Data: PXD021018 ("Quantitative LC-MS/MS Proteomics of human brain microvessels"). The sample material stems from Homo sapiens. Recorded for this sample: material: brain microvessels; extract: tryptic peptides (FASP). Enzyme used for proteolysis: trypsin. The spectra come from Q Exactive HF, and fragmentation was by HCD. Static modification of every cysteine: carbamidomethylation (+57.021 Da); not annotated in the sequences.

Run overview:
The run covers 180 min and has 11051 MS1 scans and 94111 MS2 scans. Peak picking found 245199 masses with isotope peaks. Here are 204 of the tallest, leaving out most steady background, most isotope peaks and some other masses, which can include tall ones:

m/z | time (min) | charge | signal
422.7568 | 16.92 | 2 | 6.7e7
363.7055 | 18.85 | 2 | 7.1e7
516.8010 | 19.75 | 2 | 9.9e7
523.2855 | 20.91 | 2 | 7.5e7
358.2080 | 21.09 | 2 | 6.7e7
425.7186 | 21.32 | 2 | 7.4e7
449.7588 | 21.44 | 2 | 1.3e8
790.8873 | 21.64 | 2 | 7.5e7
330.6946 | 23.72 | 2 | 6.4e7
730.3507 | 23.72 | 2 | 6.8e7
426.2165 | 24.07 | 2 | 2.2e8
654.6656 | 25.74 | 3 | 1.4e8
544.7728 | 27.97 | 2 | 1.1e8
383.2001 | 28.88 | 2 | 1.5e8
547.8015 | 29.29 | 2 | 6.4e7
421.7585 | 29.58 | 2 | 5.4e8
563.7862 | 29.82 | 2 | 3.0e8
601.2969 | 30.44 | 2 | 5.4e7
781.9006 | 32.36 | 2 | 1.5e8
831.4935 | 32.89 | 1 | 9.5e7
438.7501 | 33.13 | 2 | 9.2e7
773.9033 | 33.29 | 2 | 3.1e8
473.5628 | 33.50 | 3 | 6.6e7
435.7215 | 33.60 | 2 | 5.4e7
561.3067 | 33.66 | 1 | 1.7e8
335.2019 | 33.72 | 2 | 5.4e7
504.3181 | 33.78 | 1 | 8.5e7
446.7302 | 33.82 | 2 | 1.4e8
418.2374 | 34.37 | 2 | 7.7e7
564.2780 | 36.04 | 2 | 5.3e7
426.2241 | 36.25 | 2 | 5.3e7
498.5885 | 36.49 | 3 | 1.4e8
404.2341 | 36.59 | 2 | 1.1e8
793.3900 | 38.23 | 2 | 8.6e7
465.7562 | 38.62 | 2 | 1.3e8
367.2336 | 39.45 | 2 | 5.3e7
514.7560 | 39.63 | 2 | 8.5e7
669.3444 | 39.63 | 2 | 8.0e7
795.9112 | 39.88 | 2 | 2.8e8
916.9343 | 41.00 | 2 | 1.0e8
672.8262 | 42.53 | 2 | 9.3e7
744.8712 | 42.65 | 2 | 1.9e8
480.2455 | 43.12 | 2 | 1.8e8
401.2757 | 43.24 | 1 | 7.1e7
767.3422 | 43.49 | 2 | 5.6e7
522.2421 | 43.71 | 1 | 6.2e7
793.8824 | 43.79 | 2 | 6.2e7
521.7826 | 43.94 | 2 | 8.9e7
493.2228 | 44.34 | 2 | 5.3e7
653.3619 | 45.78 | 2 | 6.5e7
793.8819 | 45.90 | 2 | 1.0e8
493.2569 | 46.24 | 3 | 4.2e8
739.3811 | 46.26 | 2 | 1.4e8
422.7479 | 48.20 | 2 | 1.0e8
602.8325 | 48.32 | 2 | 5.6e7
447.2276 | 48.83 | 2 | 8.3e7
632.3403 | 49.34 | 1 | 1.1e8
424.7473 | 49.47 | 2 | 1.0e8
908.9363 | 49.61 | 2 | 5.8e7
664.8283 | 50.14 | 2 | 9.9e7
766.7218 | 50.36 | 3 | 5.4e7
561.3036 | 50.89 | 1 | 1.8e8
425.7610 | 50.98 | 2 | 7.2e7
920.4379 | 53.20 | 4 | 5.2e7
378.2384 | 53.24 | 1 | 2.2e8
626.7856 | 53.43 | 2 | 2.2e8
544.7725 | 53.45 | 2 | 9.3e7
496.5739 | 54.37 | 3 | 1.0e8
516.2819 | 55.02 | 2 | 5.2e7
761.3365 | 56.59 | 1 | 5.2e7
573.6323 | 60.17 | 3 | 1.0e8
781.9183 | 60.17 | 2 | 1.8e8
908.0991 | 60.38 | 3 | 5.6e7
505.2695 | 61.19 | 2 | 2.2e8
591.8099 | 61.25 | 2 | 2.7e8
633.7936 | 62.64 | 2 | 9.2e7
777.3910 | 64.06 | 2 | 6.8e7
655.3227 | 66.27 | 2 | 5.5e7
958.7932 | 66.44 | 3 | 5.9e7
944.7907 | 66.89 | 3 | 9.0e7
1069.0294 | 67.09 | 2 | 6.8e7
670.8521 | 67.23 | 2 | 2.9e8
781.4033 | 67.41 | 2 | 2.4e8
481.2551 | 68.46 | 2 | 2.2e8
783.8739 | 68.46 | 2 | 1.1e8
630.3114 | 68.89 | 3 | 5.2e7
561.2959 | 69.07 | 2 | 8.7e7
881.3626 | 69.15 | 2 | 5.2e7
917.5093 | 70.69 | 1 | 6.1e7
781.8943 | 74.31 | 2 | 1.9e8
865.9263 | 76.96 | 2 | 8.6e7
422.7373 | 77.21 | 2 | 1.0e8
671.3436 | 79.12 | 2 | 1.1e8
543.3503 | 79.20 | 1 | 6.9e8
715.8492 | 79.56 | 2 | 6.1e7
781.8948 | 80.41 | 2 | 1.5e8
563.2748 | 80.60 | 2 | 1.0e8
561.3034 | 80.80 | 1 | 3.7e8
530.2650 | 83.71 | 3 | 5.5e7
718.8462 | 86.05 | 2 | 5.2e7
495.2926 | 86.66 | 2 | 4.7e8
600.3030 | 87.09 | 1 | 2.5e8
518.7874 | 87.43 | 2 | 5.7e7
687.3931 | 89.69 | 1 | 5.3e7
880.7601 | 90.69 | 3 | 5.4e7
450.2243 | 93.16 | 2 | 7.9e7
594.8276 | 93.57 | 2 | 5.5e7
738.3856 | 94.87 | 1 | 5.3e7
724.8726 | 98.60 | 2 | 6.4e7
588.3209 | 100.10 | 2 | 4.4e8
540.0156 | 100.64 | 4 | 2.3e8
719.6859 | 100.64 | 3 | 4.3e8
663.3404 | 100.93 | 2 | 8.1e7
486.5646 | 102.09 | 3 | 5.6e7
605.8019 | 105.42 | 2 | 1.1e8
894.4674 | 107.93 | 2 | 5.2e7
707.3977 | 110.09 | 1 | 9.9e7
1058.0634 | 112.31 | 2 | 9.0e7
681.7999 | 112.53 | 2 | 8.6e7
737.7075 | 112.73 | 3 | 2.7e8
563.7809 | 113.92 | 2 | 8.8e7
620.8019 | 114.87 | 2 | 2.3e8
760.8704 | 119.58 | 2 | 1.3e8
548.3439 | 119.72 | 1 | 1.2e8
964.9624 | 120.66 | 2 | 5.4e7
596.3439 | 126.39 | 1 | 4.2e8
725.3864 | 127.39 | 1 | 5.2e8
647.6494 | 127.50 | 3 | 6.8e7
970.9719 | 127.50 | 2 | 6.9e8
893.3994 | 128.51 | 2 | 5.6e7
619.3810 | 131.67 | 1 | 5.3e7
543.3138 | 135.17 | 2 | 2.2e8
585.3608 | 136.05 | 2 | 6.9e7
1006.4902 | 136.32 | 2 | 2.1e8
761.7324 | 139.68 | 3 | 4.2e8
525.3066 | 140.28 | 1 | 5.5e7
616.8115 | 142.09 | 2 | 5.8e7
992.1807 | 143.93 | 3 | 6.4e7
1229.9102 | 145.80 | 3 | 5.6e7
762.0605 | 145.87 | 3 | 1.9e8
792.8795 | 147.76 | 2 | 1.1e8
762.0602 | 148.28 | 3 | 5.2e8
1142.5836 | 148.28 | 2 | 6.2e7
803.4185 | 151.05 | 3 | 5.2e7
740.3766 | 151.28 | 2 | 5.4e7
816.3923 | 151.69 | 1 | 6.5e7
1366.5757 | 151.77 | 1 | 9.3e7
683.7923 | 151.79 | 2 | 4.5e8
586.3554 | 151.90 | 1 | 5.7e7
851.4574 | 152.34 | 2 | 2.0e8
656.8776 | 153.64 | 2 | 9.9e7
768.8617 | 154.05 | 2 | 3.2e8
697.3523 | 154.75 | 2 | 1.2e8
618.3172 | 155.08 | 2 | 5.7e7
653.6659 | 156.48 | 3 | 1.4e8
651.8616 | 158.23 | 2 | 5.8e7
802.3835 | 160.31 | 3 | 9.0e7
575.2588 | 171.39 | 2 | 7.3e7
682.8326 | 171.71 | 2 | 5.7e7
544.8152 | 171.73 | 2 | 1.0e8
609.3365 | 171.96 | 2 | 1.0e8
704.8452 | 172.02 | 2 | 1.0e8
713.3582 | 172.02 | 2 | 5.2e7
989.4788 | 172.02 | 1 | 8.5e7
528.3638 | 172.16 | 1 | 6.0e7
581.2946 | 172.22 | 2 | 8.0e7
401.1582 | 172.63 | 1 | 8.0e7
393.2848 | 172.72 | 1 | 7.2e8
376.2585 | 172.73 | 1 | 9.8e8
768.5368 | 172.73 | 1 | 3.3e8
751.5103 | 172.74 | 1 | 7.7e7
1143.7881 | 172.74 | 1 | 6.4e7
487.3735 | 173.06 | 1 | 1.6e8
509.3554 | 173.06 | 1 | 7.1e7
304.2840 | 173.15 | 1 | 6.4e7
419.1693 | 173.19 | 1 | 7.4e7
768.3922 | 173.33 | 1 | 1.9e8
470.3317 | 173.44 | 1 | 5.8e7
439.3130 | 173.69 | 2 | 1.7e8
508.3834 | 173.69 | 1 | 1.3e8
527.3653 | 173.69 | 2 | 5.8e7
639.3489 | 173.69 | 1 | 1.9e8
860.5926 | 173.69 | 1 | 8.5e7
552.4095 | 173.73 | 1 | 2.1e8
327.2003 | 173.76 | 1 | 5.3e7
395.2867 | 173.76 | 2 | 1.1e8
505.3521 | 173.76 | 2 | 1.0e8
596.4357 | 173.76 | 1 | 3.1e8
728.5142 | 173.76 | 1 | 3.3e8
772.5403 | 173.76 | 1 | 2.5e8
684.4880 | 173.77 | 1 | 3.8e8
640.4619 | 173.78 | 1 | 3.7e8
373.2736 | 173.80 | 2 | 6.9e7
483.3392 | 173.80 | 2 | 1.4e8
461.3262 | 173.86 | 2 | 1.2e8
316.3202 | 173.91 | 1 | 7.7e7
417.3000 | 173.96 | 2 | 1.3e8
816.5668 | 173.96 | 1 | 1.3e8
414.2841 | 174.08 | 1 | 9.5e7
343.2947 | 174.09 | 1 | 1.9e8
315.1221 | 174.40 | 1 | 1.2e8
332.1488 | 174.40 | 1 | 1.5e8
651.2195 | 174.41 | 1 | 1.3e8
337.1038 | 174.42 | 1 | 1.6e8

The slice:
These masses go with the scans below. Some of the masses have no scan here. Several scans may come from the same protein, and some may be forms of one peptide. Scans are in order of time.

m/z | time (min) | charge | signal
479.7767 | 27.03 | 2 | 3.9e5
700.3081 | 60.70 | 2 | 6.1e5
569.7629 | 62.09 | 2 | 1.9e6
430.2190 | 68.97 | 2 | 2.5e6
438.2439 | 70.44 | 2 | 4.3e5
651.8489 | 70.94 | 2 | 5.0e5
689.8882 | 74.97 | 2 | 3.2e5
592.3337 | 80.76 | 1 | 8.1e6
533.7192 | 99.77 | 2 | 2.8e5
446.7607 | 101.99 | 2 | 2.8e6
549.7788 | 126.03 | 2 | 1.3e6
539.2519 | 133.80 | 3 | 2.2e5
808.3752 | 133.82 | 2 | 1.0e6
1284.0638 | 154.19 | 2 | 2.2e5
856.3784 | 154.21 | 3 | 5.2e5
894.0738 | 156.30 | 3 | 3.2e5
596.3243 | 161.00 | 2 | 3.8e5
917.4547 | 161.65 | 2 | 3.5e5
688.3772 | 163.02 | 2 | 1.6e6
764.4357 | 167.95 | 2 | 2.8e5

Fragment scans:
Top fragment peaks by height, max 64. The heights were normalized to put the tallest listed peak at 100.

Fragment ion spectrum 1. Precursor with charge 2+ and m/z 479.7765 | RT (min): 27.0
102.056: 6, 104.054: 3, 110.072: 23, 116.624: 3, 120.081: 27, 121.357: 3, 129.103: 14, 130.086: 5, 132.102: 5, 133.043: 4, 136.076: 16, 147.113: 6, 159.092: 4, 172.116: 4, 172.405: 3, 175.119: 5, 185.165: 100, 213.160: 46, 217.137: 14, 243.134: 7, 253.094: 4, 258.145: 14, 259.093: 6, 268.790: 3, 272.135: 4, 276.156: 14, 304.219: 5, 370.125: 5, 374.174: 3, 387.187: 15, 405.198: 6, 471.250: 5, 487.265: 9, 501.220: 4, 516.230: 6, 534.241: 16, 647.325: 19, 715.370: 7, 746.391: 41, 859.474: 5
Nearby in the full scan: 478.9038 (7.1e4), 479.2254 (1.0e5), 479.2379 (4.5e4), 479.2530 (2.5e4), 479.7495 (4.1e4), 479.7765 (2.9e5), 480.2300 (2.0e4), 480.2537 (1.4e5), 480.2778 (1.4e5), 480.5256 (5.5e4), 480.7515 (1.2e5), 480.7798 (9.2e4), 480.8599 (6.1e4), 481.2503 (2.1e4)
Potential peptides: {"VIVIEEEK": 0.99}
Fragment ions: 185.17 -> a2; 213.16 -> b2; 746.39 -> y6; 647.33 -> y5; 534.24 -> y4; 387.19 -> y3-H2O; 276.16 -> y2; 129.10 -> y1-H2O; 258.15 -> y2-H2O; 243.13 -> internal IE; 147.11 -> y1; 516.23 -> y4-H2O; 405.20 -> y3; 102.06 -> immonium E; 259.09 -> internal EE; 859.47 -> y7; 130.09 -> y1-NH3; 501.22 -> internal IEEE

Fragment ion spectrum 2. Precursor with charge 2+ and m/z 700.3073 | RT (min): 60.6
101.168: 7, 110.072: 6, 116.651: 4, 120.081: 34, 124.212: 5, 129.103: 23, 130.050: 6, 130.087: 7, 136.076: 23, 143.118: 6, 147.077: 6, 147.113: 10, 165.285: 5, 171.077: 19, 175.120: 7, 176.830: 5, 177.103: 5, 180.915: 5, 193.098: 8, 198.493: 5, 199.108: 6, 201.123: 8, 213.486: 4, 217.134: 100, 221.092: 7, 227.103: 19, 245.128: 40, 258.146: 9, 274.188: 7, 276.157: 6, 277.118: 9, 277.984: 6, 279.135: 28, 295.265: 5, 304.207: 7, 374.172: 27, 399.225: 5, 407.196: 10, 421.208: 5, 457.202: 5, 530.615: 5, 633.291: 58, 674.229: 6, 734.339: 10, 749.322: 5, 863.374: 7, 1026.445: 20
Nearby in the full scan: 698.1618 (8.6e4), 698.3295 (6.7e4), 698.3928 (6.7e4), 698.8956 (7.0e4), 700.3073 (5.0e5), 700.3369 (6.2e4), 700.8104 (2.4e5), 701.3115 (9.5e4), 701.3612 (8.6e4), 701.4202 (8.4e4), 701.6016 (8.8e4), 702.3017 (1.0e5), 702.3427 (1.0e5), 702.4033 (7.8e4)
Potential peptides: {"PFEYETPEMEK": 0.99}
Fragment ions: 217.13 -> a2; 633.29 -> y5; 245.13 -> b2; 120.08 -> immonium F; 374.17 -> b3; 129.10 -> y1-H2O; 136.08 -> immonium Y; 1026.45 -> y8; 227.10 -> internal PE; 407.20 -> y3; 147.11 -> y1; 734.34 -> y6; 258.15 -> y2-H2O; 277.12 -> internal FE; 130.09 -> y1-NH3; 863.37 -> y7; 199.11 -> internal TP; 276.16 -> y2

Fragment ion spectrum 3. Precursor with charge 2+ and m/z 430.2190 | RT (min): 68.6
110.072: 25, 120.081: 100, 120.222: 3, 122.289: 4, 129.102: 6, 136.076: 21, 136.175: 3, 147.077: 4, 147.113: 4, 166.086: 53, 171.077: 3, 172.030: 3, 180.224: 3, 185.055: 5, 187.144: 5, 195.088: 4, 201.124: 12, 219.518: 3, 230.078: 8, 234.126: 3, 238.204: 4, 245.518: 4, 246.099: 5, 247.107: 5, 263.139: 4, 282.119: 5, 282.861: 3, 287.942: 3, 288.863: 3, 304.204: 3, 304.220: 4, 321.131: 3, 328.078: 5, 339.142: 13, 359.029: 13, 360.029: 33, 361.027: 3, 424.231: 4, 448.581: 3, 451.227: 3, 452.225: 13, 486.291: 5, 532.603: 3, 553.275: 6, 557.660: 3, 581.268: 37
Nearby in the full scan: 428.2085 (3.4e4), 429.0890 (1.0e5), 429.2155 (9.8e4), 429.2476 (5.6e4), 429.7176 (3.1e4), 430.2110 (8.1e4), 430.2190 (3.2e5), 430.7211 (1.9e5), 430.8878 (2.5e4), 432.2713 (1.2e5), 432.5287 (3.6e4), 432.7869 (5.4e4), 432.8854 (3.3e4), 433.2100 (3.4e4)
Potential peptides: {"GSHGLEIF": 0.95}
Fragment ions: 120.08 -> immonium F; 166.09 -> y1; 581.27 -> b6; 110.07 -> immonium H; 339.14 -> b4; 452.23 -> b5; 553.28 -> a6; 282.12 -> b3; 424.23 -> a5; 195.09 -> internal HG; 321.13 -> b4-H2O

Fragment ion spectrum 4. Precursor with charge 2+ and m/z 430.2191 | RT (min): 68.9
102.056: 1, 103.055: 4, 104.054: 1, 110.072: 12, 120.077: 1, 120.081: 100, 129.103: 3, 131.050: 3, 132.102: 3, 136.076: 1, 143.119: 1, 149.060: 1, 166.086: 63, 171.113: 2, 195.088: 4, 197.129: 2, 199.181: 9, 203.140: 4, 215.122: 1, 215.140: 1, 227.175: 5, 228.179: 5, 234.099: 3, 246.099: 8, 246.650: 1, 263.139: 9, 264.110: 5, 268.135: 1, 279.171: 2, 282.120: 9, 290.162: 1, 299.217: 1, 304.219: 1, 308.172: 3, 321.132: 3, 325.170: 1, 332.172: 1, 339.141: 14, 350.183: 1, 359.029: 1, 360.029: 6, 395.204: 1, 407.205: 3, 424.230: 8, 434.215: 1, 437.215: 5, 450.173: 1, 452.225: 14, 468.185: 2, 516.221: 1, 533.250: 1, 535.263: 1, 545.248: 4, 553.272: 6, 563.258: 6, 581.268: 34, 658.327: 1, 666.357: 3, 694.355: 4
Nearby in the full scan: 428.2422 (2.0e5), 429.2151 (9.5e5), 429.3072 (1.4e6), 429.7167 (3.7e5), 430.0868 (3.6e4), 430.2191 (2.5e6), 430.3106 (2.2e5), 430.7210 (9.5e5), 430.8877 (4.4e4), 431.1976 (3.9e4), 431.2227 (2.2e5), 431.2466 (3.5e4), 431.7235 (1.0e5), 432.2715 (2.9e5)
Same precursor as scan 3 and at about the same time. The peaks in common include scan 3's b3, b4, b5, b6 and y1.
Potential peptides: {"GSHGLEIF": 0.98}
Fragment ions: 120.08 -> immonium F; 166.09 -> y1; 581.27 -> b6; 339.14 -> b4; 452.23 -> b5; 110.07 -> immonium H; 282.12 -> b3; 424.23 -> a5; 563.26 -> b6-H2O; 553.27 -> a6; 437.22 -> internal HGLE; 264.11 -> b3-H2O; 195.09 -> internal HG; 694.36 -> b7; 666.36 -> a7; 308.17 -> internal HGL; 321.13 -> b4-H2O; 279.17 -> y2; 171.11 -> internal GL; 434.22 -> b5-H2O; 102.06 -> immonium E; 143.12 -> internal GL-CO; 395.20 -> internal SHGL

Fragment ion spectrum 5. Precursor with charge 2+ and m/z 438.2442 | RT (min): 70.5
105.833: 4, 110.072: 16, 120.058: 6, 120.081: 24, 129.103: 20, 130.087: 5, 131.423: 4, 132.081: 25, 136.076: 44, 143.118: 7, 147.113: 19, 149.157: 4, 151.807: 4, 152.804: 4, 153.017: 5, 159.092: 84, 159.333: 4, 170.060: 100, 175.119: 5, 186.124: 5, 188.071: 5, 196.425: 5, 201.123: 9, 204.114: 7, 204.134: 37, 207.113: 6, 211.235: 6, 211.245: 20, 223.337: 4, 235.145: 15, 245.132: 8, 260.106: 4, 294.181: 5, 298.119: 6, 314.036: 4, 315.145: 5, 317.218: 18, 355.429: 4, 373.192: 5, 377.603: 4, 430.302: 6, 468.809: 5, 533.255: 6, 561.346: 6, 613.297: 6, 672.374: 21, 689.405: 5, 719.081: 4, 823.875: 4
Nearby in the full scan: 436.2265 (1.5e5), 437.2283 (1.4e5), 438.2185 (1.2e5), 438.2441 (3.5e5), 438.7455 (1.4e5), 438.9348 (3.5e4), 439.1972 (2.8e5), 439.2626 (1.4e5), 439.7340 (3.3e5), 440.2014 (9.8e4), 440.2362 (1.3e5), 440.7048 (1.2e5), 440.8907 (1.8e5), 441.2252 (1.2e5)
Potential peptides: {"WQMLIGK": 0.99}
Fragment ions: 159.09 -> immonium W; 204.13 -> y2; 672.37 -> y6-NH3; 129.10 -> y1-H2O; 147.11 -> y1; 317.22 -> y3; 430.30 -> y4; 298.12 -> b2-NH3; 561.35 -> y5; 689.41 -> y6; 186.12 -> y2-H2O; 373.19 -> internal QML; 130.09 -> y1-NH3; 315.15 -> b2

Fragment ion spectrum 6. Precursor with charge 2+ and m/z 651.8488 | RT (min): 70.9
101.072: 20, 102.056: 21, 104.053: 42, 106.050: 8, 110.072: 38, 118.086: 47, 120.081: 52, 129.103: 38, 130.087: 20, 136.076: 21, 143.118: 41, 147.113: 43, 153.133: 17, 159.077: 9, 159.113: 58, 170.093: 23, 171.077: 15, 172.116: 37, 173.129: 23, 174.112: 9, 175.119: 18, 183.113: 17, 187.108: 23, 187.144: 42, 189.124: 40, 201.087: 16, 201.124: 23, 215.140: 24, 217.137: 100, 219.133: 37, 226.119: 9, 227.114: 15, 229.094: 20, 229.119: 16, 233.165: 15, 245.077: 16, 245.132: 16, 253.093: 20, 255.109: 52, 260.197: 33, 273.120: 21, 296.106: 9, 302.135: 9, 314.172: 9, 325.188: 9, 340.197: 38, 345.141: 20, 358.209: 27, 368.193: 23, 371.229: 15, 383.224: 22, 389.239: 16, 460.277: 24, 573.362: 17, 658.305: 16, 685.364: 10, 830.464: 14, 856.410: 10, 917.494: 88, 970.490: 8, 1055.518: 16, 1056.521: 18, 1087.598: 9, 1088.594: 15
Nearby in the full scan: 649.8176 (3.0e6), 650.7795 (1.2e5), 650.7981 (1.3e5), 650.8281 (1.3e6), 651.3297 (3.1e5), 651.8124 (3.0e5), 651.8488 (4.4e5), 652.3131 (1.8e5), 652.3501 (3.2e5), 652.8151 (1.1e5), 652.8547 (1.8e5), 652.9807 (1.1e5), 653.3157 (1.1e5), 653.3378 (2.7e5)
Potential peptides: {"GGTGISEQIAELK": 0.99}
Fragment ions: 917.49 -> y8; 255.11 -> b4-H2O; 147.11 -> y1; 129.10 -> y1-H2O; 260.20 -> y2; 460.28 -> y4; 368.19 -> b5-H2O; 102.06 -> immonium E; 273.12 -> b4; 130.09 -> y1-NH3; 101.07 -> immonium Q; 345.14 -> internal SEQ; 573.36 -> y5; 389.24 -> y3; 371.23 -> y3-H2O; 830.46 -> y7; 1087.60 -> y10; 314.17 -> internal IAE

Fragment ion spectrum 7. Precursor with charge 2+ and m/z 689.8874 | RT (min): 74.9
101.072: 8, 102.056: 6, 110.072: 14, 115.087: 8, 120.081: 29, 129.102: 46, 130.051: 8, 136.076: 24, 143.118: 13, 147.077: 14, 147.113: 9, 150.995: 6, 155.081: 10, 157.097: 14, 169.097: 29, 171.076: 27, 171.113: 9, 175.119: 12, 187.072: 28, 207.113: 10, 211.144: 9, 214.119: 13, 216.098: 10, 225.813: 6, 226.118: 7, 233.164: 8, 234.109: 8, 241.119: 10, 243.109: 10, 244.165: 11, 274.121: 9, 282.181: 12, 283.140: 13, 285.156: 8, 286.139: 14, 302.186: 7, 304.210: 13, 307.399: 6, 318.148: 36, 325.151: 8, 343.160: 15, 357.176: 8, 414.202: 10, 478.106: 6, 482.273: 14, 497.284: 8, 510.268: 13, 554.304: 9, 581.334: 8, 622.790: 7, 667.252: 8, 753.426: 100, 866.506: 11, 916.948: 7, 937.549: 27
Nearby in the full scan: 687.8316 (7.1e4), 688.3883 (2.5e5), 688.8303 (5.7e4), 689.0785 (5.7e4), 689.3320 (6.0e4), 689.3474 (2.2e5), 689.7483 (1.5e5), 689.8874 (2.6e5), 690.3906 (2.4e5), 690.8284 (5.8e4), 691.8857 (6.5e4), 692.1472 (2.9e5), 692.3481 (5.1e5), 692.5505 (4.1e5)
Potential peptides: {"GVGEVALPGQGGLPK": 0.99}
Fragment ions: 753.43 -> y8; 129.10 -> a2; 937.55 -> y10; 343.16 -> b4; 286.14 -> internal VGE; 157.10 -> b2; 283.14 -> internal PGQ; 510.27 -> internal PGQGGL; 214.12 -> b3; 282.18 -> internal ALP; 244.17 -> y2; 866.51 -> y9; 243.11 -> internal GQG; 147.11 -> y1; 101.07 -> immonium Q; 357.18 -> internal GEVA; 325.15 -> b4-H2O; 102.06 -> immonium E

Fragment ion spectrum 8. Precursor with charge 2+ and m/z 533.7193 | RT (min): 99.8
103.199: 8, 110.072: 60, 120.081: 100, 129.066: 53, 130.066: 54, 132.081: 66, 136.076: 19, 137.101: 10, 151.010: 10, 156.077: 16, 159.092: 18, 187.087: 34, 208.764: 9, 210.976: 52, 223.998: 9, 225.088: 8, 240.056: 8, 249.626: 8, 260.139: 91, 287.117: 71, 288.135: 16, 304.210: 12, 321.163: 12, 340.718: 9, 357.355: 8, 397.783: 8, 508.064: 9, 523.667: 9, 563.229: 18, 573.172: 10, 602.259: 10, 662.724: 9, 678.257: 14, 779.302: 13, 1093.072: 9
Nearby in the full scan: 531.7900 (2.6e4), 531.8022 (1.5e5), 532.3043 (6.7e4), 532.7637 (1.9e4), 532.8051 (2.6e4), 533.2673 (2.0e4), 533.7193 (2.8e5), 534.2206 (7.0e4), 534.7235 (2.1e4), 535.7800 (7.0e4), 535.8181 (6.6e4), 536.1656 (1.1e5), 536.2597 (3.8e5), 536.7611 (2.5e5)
Potential peptides: {"TWTDFEHM": 0.98}
Fragment ions: 120.08 -> immonium F; 260.14 -> a2; 287.12 -> y2; 110.07 -> immonium H; 159.09 -> immonium W; 563.23 -> y4; 288.14 -> b2; 678.26 -> y5; 779.30 -> y6

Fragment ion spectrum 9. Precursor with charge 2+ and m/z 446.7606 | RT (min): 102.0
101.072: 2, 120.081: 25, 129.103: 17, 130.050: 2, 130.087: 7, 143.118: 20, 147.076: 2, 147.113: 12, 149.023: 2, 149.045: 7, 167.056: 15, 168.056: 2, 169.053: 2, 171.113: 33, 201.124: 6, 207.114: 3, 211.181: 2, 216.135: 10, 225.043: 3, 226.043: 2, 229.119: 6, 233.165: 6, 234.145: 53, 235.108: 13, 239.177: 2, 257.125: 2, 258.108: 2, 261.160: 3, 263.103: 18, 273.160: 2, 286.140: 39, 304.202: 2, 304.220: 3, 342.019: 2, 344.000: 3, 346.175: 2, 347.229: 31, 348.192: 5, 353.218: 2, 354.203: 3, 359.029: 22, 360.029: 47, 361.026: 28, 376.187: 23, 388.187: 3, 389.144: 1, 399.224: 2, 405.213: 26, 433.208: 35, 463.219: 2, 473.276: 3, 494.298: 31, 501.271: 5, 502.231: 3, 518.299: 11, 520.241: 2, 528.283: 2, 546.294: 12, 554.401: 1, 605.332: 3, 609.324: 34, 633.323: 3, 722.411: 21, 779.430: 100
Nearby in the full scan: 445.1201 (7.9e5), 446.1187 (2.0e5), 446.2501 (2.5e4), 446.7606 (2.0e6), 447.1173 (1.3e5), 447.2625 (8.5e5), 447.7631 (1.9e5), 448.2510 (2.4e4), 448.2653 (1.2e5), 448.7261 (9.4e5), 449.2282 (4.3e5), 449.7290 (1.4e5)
Potential peptides: {"IGIDFLSK": 0.99}
Fragment ions: 779.43 -> y7; 234.15 -> y2; 286.14 -> internal GID; 433.21 -> internal GIDF; 609.32 -> y5; 171.11 -> b2; 494.30 -> y4; 347.23 -> y3; 120.08 -> immonium F; 376.19 -> internal IDF; 722.41 -> y6; 143.12 -> a2; 263.10 -> internal DF; 129.10 -> y1-H2O; 235.11 -> internal DF-CO; 546.29 -> b5; 147.11 -> y1; 518.30 -> a5; 216.14 -> y2-H2O; 130.09 -> y1-NH3; 233.17 -> internal FL-CO; 201.12 -> internal LS; 229.12 -> internal ID; 348.19 -> internal FLS; 261.16 -> internal FL; 463.22 -> internal DFLS; 399.22 -> b4; 528.28 -> b5-H2O

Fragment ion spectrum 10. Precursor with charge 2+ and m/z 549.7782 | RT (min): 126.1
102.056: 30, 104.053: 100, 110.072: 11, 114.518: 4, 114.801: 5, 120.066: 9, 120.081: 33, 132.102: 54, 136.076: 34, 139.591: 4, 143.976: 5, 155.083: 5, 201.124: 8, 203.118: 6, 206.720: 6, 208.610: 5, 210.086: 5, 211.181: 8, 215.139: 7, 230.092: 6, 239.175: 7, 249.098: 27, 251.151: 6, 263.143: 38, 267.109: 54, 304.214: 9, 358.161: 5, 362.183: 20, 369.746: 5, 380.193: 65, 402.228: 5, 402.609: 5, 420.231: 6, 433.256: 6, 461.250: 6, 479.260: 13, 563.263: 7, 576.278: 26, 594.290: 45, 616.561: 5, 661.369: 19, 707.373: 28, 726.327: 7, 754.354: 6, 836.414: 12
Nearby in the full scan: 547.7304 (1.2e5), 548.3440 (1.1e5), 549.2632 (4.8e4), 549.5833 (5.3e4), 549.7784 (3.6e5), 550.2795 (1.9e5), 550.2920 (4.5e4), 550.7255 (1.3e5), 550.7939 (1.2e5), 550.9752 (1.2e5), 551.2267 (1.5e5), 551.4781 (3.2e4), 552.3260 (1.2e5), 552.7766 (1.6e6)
Potential peptides: {"EHIVDLEML": 0.99}
Fragment ions: 104.05 -> immonium M; 380.19 -> b3; 267.11 -> b2; 132.10 -> y1; 594.29 -> b5; 263.14 -> y2; 102.06 -> a1; 707.37 -> b6; 249.10 -> b2-H2O; 576.28 -> b5-H2O; 362.18 -> b3-H2O; 479.26 -> b4; 836.41 -> b7; 110.07 -> immonium H; 251.15 -> internal HI; 461.25 -> b4-H2O; 358.16 -> internal DLE

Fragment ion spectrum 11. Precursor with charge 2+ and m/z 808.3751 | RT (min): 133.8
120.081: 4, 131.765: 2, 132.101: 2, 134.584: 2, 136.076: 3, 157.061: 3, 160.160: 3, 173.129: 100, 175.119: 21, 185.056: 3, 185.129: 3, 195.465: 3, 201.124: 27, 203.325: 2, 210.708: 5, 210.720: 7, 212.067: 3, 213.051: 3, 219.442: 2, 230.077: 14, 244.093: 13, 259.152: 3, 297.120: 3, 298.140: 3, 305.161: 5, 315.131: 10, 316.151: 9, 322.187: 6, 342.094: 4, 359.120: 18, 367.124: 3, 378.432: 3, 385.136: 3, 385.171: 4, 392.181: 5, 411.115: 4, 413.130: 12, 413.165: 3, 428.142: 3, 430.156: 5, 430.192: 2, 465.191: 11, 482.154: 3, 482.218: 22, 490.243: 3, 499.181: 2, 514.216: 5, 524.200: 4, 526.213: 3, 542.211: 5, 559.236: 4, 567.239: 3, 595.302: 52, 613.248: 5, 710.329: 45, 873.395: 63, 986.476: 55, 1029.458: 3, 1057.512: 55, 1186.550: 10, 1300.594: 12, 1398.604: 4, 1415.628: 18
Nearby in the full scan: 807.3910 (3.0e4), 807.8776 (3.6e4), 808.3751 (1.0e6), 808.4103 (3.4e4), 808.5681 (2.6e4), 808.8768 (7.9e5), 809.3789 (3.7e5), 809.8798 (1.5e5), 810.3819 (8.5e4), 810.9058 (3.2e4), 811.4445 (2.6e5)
Potential peptides: {"SIDNEALYDICFR": 0.99}
Fragment ions: 173.13 -> a2; 873.40 -> y6; 986.48 -> y7; 1057.51 -> y8; 595.30 -> y4; 710.33 -> y5; 201.12 -> b2; 482.22 -> y3; 175.12 -> y1; 359.12 -> internal DNE; 1415.63 -> y11; 230.08 -> internal DN; 244.09 -> internal NE; 1300.59 -> y10; 465.19 -> y3-NH3; 315.13 -> internal NEA; 1186.55 -> y9; 316.15 -> b3; 322.19 -> y2; 542.21 -> b5-NH3; 430.16 -> internal DNEA; 305.16 -> y2-NH3; 392.18 -> internal LYD; 613.25 -> b6-NH3; 1398.60 -> y11-NH3; 120.08 -> immonium F; 559.24 -> b5; 136.08 -> immonium Y; 185.13 -> internal AL; 298.14 -> b3-H2O; 413.17 -> b4-NH3; 297.12 -> internal NEA-H2O; 430.19 -> b4

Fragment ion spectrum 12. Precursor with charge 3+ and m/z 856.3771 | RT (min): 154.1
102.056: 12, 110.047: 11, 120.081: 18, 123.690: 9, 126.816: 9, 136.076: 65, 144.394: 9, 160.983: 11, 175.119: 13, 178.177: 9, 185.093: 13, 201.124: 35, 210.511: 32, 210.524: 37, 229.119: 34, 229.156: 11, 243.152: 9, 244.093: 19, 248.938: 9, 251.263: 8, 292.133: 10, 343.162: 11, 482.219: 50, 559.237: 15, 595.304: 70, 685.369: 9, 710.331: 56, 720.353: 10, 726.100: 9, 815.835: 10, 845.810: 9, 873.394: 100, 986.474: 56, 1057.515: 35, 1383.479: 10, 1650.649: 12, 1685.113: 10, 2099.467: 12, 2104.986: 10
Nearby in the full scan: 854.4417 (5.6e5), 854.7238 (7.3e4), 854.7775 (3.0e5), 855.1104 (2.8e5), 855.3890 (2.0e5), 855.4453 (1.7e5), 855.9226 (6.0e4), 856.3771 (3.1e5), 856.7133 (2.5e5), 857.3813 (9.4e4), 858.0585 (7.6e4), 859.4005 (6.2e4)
Compared with scan 11, the neutral mass is about 951.37 Da heavier. Shared peaks include scan 11's y1, y3, y4, y5, y6, y7 and y8.
Potential peptides: {"VENTDETYSIDNEALYDICFR": 0.99}
Fragment ions: 873.39 -> y6; 595.30 -> y4; 136.08 -> immonium Y; 986.47 -> y7; 710.33 -> y5; 482.22 -> y3; 201.12 -> a2; 1057.52 -> y8; 229.12 -> b2; 244.09 -> internal EN; 120.08 -> immonium F; 559.24 -> b5; 175.12 -> y1; 102.06 -> immonium E; 343.16 -> b3

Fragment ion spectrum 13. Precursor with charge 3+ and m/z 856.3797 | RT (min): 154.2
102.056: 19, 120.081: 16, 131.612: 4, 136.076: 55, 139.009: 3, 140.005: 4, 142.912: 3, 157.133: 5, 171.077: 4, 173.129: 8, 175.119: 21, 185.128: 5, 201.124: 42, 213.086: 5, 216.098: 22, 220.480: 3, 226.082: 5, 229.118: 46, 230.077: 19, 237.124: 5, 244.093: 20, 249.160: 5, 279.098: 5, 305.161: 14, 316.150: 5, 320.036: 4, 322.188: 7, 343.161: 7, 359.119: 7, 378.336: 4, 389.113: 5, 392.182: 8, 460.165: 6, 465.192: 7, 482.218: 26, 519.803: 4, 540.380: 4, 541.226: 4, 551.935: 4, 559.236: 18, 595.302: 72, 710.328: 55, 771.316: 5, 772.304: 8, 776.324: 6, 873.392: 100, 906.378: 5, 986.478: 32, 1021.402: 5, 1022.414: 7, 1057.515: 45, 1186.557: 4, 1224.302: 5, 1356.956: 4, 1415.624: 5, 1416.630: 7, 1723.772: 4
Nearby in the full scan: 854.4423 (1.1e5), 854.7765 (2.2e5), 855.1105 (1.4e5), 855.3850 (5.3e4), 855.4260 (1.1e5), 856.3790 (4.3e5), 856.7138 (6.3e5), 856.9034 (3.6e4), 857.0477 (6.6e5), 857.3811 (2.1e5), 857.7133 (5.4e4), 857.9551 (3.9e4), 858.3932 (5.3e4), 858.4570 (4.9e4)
Same precursor as scan 12 and at about the same time. Shared peaks include scan 12's b5, y1, y3, y4, y5, y6, y7 and y8.
Potential peptides: {"VENTDETYSIDNEALYDICFR": 0.99}
Fragment ions: 873.39 -> y6; 595.30 -> y4; 710.33 -> y5; 136.08 -> immonium Y; 229.12 -> b2; 1057.52 -> y8; 201.12 -> a2; 986.48 -> y7; 482.22 -> y3; 216.10 -> internal NT; 175.12 -> y1; 244.09 -> internal EN; 102.06 -> immonium E; 230.08 -> internal DN; 559.24 -> b5; 120.08 -> immonium F; 305.16 -> y2-NH3; 772.30 -> b7-NH3; 392.18 -> internal LYD; 343.16 -> b3; 322.19 -> y2; 1416.63 -> y11+i; 359.12 -> internal DNE; 465.19 -> y3-NH3; 460.17 -> internal ENTD; 279.10 -> internal YD; 1415.62 -> y11; 157.13 -> internal AL-CO; 226.08 -> internal EN-H2O; 185.13 -> internal AL; 771.32 -> b7-H2O; 316.15 -> internal SID; 1021.40 -> b9-H2O; 1186.56 -> y9; 541.23 -> b5-H2O

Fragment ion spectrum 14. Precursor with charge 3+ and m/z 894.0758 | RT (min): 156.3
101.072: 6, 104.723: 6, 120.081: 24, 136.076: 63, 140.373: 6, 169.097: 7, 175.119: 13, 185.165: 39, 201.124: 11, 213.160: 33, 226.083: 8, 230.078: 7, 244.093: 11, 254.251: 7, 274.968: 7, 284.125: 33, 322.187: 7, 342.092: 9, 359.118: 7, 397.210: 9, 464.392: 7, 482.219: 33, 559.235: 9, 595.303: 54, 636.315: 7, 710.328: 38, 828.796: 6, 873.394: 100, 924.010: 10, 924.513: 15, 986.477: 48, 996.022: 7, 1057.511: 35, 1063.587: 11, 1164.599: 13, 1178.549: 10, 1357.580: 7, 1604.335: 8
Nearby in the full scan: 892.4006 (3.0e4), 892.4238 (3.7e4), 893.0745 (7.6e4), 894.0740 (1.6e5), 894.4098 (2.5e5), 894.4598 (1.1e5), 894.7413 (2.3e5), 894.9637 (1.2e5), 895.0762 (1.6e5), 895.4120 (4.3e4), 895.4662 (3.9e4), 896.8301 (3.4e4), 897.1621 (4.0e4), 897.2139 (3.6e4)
Relative to scan 13, the neutral mass is about 113.09 Da heavier. Recurring here: that scan's y1, y2, y3, y4, y5, y6, y7 and y8.
Potential peptides: {"LVENTDETYSIDNEALYDICFR": 0.90}
Fragment ions: 873.39 -> y6; 136.08 -> immonium Y; 595.30 -> y4; 986.48 -> y7; 185.17 -> a2; 710.33 -> y5; 1057.51 -> y8; 213.16 -> b2; 482.22 -> y3; 120.08 -> immonium F; 175.12 -> y1; 201.12 -> internal SI; 244.09 -> internal EN; 226.08 -> internal EN-H2O; 322.19 -> y2; 230.08 -> internal DN; 359.12 -> internal DNE

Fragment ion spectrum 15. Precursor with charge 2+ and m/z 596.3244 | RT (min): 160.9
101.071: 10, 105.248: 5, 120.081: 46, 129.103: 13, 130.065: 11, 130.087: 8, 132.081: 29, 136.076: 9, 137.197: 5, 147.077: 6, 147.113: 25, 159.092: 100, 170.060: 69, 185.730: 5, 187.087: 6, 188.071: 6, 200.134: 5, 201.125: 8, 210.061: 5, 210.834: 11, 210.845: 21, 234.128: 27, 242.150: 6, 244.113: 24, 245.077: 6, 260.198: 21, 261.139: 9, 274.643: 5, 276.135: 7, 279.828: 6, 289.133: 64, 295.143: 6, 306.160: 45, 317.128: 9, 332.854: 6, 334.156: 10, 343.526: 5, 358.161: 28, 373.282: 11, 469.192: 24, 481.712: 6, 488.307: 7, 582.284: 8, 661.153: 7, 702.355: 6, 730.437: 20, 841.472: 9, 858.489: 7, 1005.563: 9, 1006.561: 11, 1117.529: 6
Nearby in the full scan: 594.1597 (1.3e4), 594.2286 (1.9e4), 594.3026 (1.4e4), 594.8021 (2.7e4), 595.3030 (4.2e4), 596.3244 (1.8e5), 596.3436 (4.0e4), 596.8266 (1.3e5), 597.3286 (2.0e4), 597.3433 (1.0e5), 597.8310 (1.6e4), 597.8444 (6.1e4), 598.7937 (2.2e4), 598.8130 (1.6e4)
Potential peptides: {"WFQLEDLIK": 0.99}
Fragment ions: 159.09 -> immonium W; 120.08 -> immonium F; 306.16 -> a2; 358.16 -> internal LED; 147.11 -> y1; 260.20 -> y2; 730.44 -> y6; 129.10 -> y1-H2O; 1006.56 -> y8+i; 373.28 -> y3; 334.16 -> b2; 101.07 -> immonium Q; 1005.56 -> y8; 841.47 -> y7-NH3; 130.09 -> y1-NH3; 858.49 -> y7; 488.31 -> y4

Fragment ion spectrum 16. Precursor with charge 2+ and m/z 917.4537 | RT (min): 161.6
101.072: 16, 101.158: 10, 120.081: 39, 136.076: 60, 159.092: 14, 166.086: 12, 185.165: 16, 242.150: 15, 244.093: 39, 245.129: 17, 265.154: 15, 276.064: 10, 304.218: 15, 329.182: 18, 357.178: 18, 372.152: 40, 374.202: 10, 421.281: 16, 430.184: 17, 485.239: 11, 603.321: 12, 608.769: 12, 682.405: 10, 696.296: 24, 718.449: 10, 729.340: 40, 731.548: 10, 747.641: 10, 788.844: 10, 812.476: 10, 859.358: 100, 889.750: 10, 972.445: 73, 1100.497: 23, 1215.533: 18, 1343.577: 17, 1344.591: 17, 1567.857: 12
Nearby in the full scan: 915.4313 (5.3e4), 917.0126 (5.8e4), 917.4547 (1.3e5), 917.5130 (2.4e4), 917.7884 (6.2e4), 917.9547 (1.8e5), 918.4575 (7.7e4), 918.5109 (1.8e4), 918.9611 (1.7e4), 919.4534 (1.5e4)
Potential peptides: {"HGGTVDEYLQDQLIVF": 0.99}
Fragment ions: 859.36 -> b8; 972.45 -> b9; 136.08 -> immonium Y; 372.15 -> internal QDQ; 244.09 -> internal QD; 120.08 -> immonium F; 696.30 -> b7; 1100.50 -> b10; 1215.53 -> b11; 357.18 -> internal LQD; 1344.59 -> b12+i; 430.18 -> b8²⁺; 1343.58 -> b12; 101.07 -> immonium Q; 242.15 -> internal LQ; 265.15 -> y2; 166.09 -> y1; 485.24 -> internal LQDQ

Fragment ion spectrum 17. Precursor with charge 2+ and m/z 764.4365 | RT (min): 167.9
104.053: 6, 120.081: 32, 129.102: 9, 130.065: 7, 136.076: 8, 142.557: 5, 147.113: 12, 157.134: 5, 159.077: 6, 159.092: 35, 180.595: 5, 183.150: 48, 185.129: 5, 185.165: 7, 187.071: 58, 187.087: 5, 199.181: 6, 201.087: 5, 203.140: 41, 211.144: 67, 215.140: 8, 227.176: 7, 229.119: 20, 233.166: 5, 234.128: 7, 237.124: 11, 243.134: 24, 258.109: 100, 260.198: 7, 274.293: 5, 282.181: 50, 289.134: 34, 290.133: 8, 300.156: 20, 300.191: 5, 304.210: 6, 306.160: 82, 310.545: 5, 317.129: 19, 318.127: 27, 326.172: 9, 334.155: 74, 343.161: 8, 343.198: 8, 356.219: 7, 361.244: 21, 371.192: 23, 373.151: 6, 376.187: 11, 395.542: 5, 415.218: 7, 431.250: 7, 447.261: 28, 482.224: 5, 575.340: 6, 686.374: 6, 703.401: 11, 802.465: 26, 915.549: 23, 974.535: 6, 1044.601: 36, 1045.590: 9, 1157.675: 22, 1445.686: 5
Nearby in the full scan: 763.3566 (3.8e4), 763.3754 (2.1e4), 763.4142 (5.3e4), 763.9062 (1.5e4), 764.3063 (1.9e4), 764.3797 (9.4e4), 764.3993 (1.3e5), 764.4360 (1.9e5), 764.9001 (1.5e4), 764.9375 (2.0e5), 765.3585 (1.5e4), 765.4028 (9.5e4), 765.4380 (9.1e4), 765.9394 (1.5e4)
Potential peptides: {"GEALLELVQDVTLK": 0.99}
Fragment ions: 258.11 -> b3; 187.07 -> b2; 1044.60 -> y9; 802.47 -> y7; 915.55 -> y8; 371.19 -> b4; 1157.68 -> y10; 361.24 -> y3; 147.11 -> y1; 703.40 -> y6; 129.10 -> y1-H2O; 343.20 -> a4; 343.16 -> internal VQD; 356.22 -> internal LLE; 260.20 -> y2; 575.34 -> y5; 159.08 -> a2; 686.37 -> y6-NH3

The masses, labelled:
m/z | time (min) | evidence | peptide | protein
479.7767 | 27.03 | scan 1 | VIVIEEEK | DDX46
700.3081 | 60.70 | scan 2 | PFEYETPEMEK | IFI16
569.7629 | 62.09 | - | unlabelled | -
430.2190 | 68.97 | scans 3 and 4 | GSHGLEIF | DKK2 (or a close relative)
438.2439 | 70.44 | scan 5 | WQMLIGK | ZC3HAV1
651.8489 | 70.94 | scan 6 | GGTGISEQIAELK | DDX46
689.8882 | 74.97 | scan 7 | GVGEVALPGQGGLPK | LMCD1
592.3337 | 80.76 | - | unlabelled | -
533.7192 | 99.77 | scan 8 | TWTDFEHM | ZC3HAV1
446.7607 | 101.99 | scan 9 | IGIDFLSK | RAB6A (or a close relative)
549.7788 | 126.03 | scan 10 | EHIVDLEML | EFEMP1
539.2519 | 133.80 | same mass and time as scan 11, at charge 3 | SIDNEALYDICFR | TUBB2A
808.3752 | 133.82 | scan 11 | SIDNEALYDICFR | TUBB2A
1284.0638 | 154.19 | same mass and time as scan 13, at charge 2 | VENTDETYSIDNEALYDICFR | TUBB2A
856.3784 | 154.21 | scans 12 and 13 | VENTDETYSIDNEALYDICFR | TUBB2A
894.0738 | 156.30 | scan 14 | LVENTDETYSIDNEALYDICFR | TUBB2A
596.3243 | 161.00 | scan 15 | WFQLEDLIK | SYNE1
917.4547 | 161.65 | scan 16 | HGGTVDEYLQDQLIVF | RTCA
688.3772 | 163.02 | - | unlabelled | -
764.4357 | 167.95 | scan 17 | GEALLELVQDVTLK | SYNE1

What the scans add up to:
- Scans 1 and 6: 2 peptides of Probable ATP-dependent RNA helicase DDX46 (DDX46, Q7L014). These scans cover residues 481-493 and 597-604 of its 1031 residues.
- Scans 5 and 8: 2 peptides of Zinc finger CCCH-type antiviral protein 1 (ZC3HAV1, Q7Z2W4). These scans cover residues 538-552 of its 902 residues.
- Scans 11, 12, 13 and 14: 3 peptides of Tubulin beta-2A chain (TUBB2A, Q13885). These scans cover residues 192-213 of its 445 residues.
- Scans 15 and 17: 2 peptides of Nesprin-1 (SYNE1, Q8NF91). These scans cover residues 3880-3893 and 4325-4333 of its 8797 residues.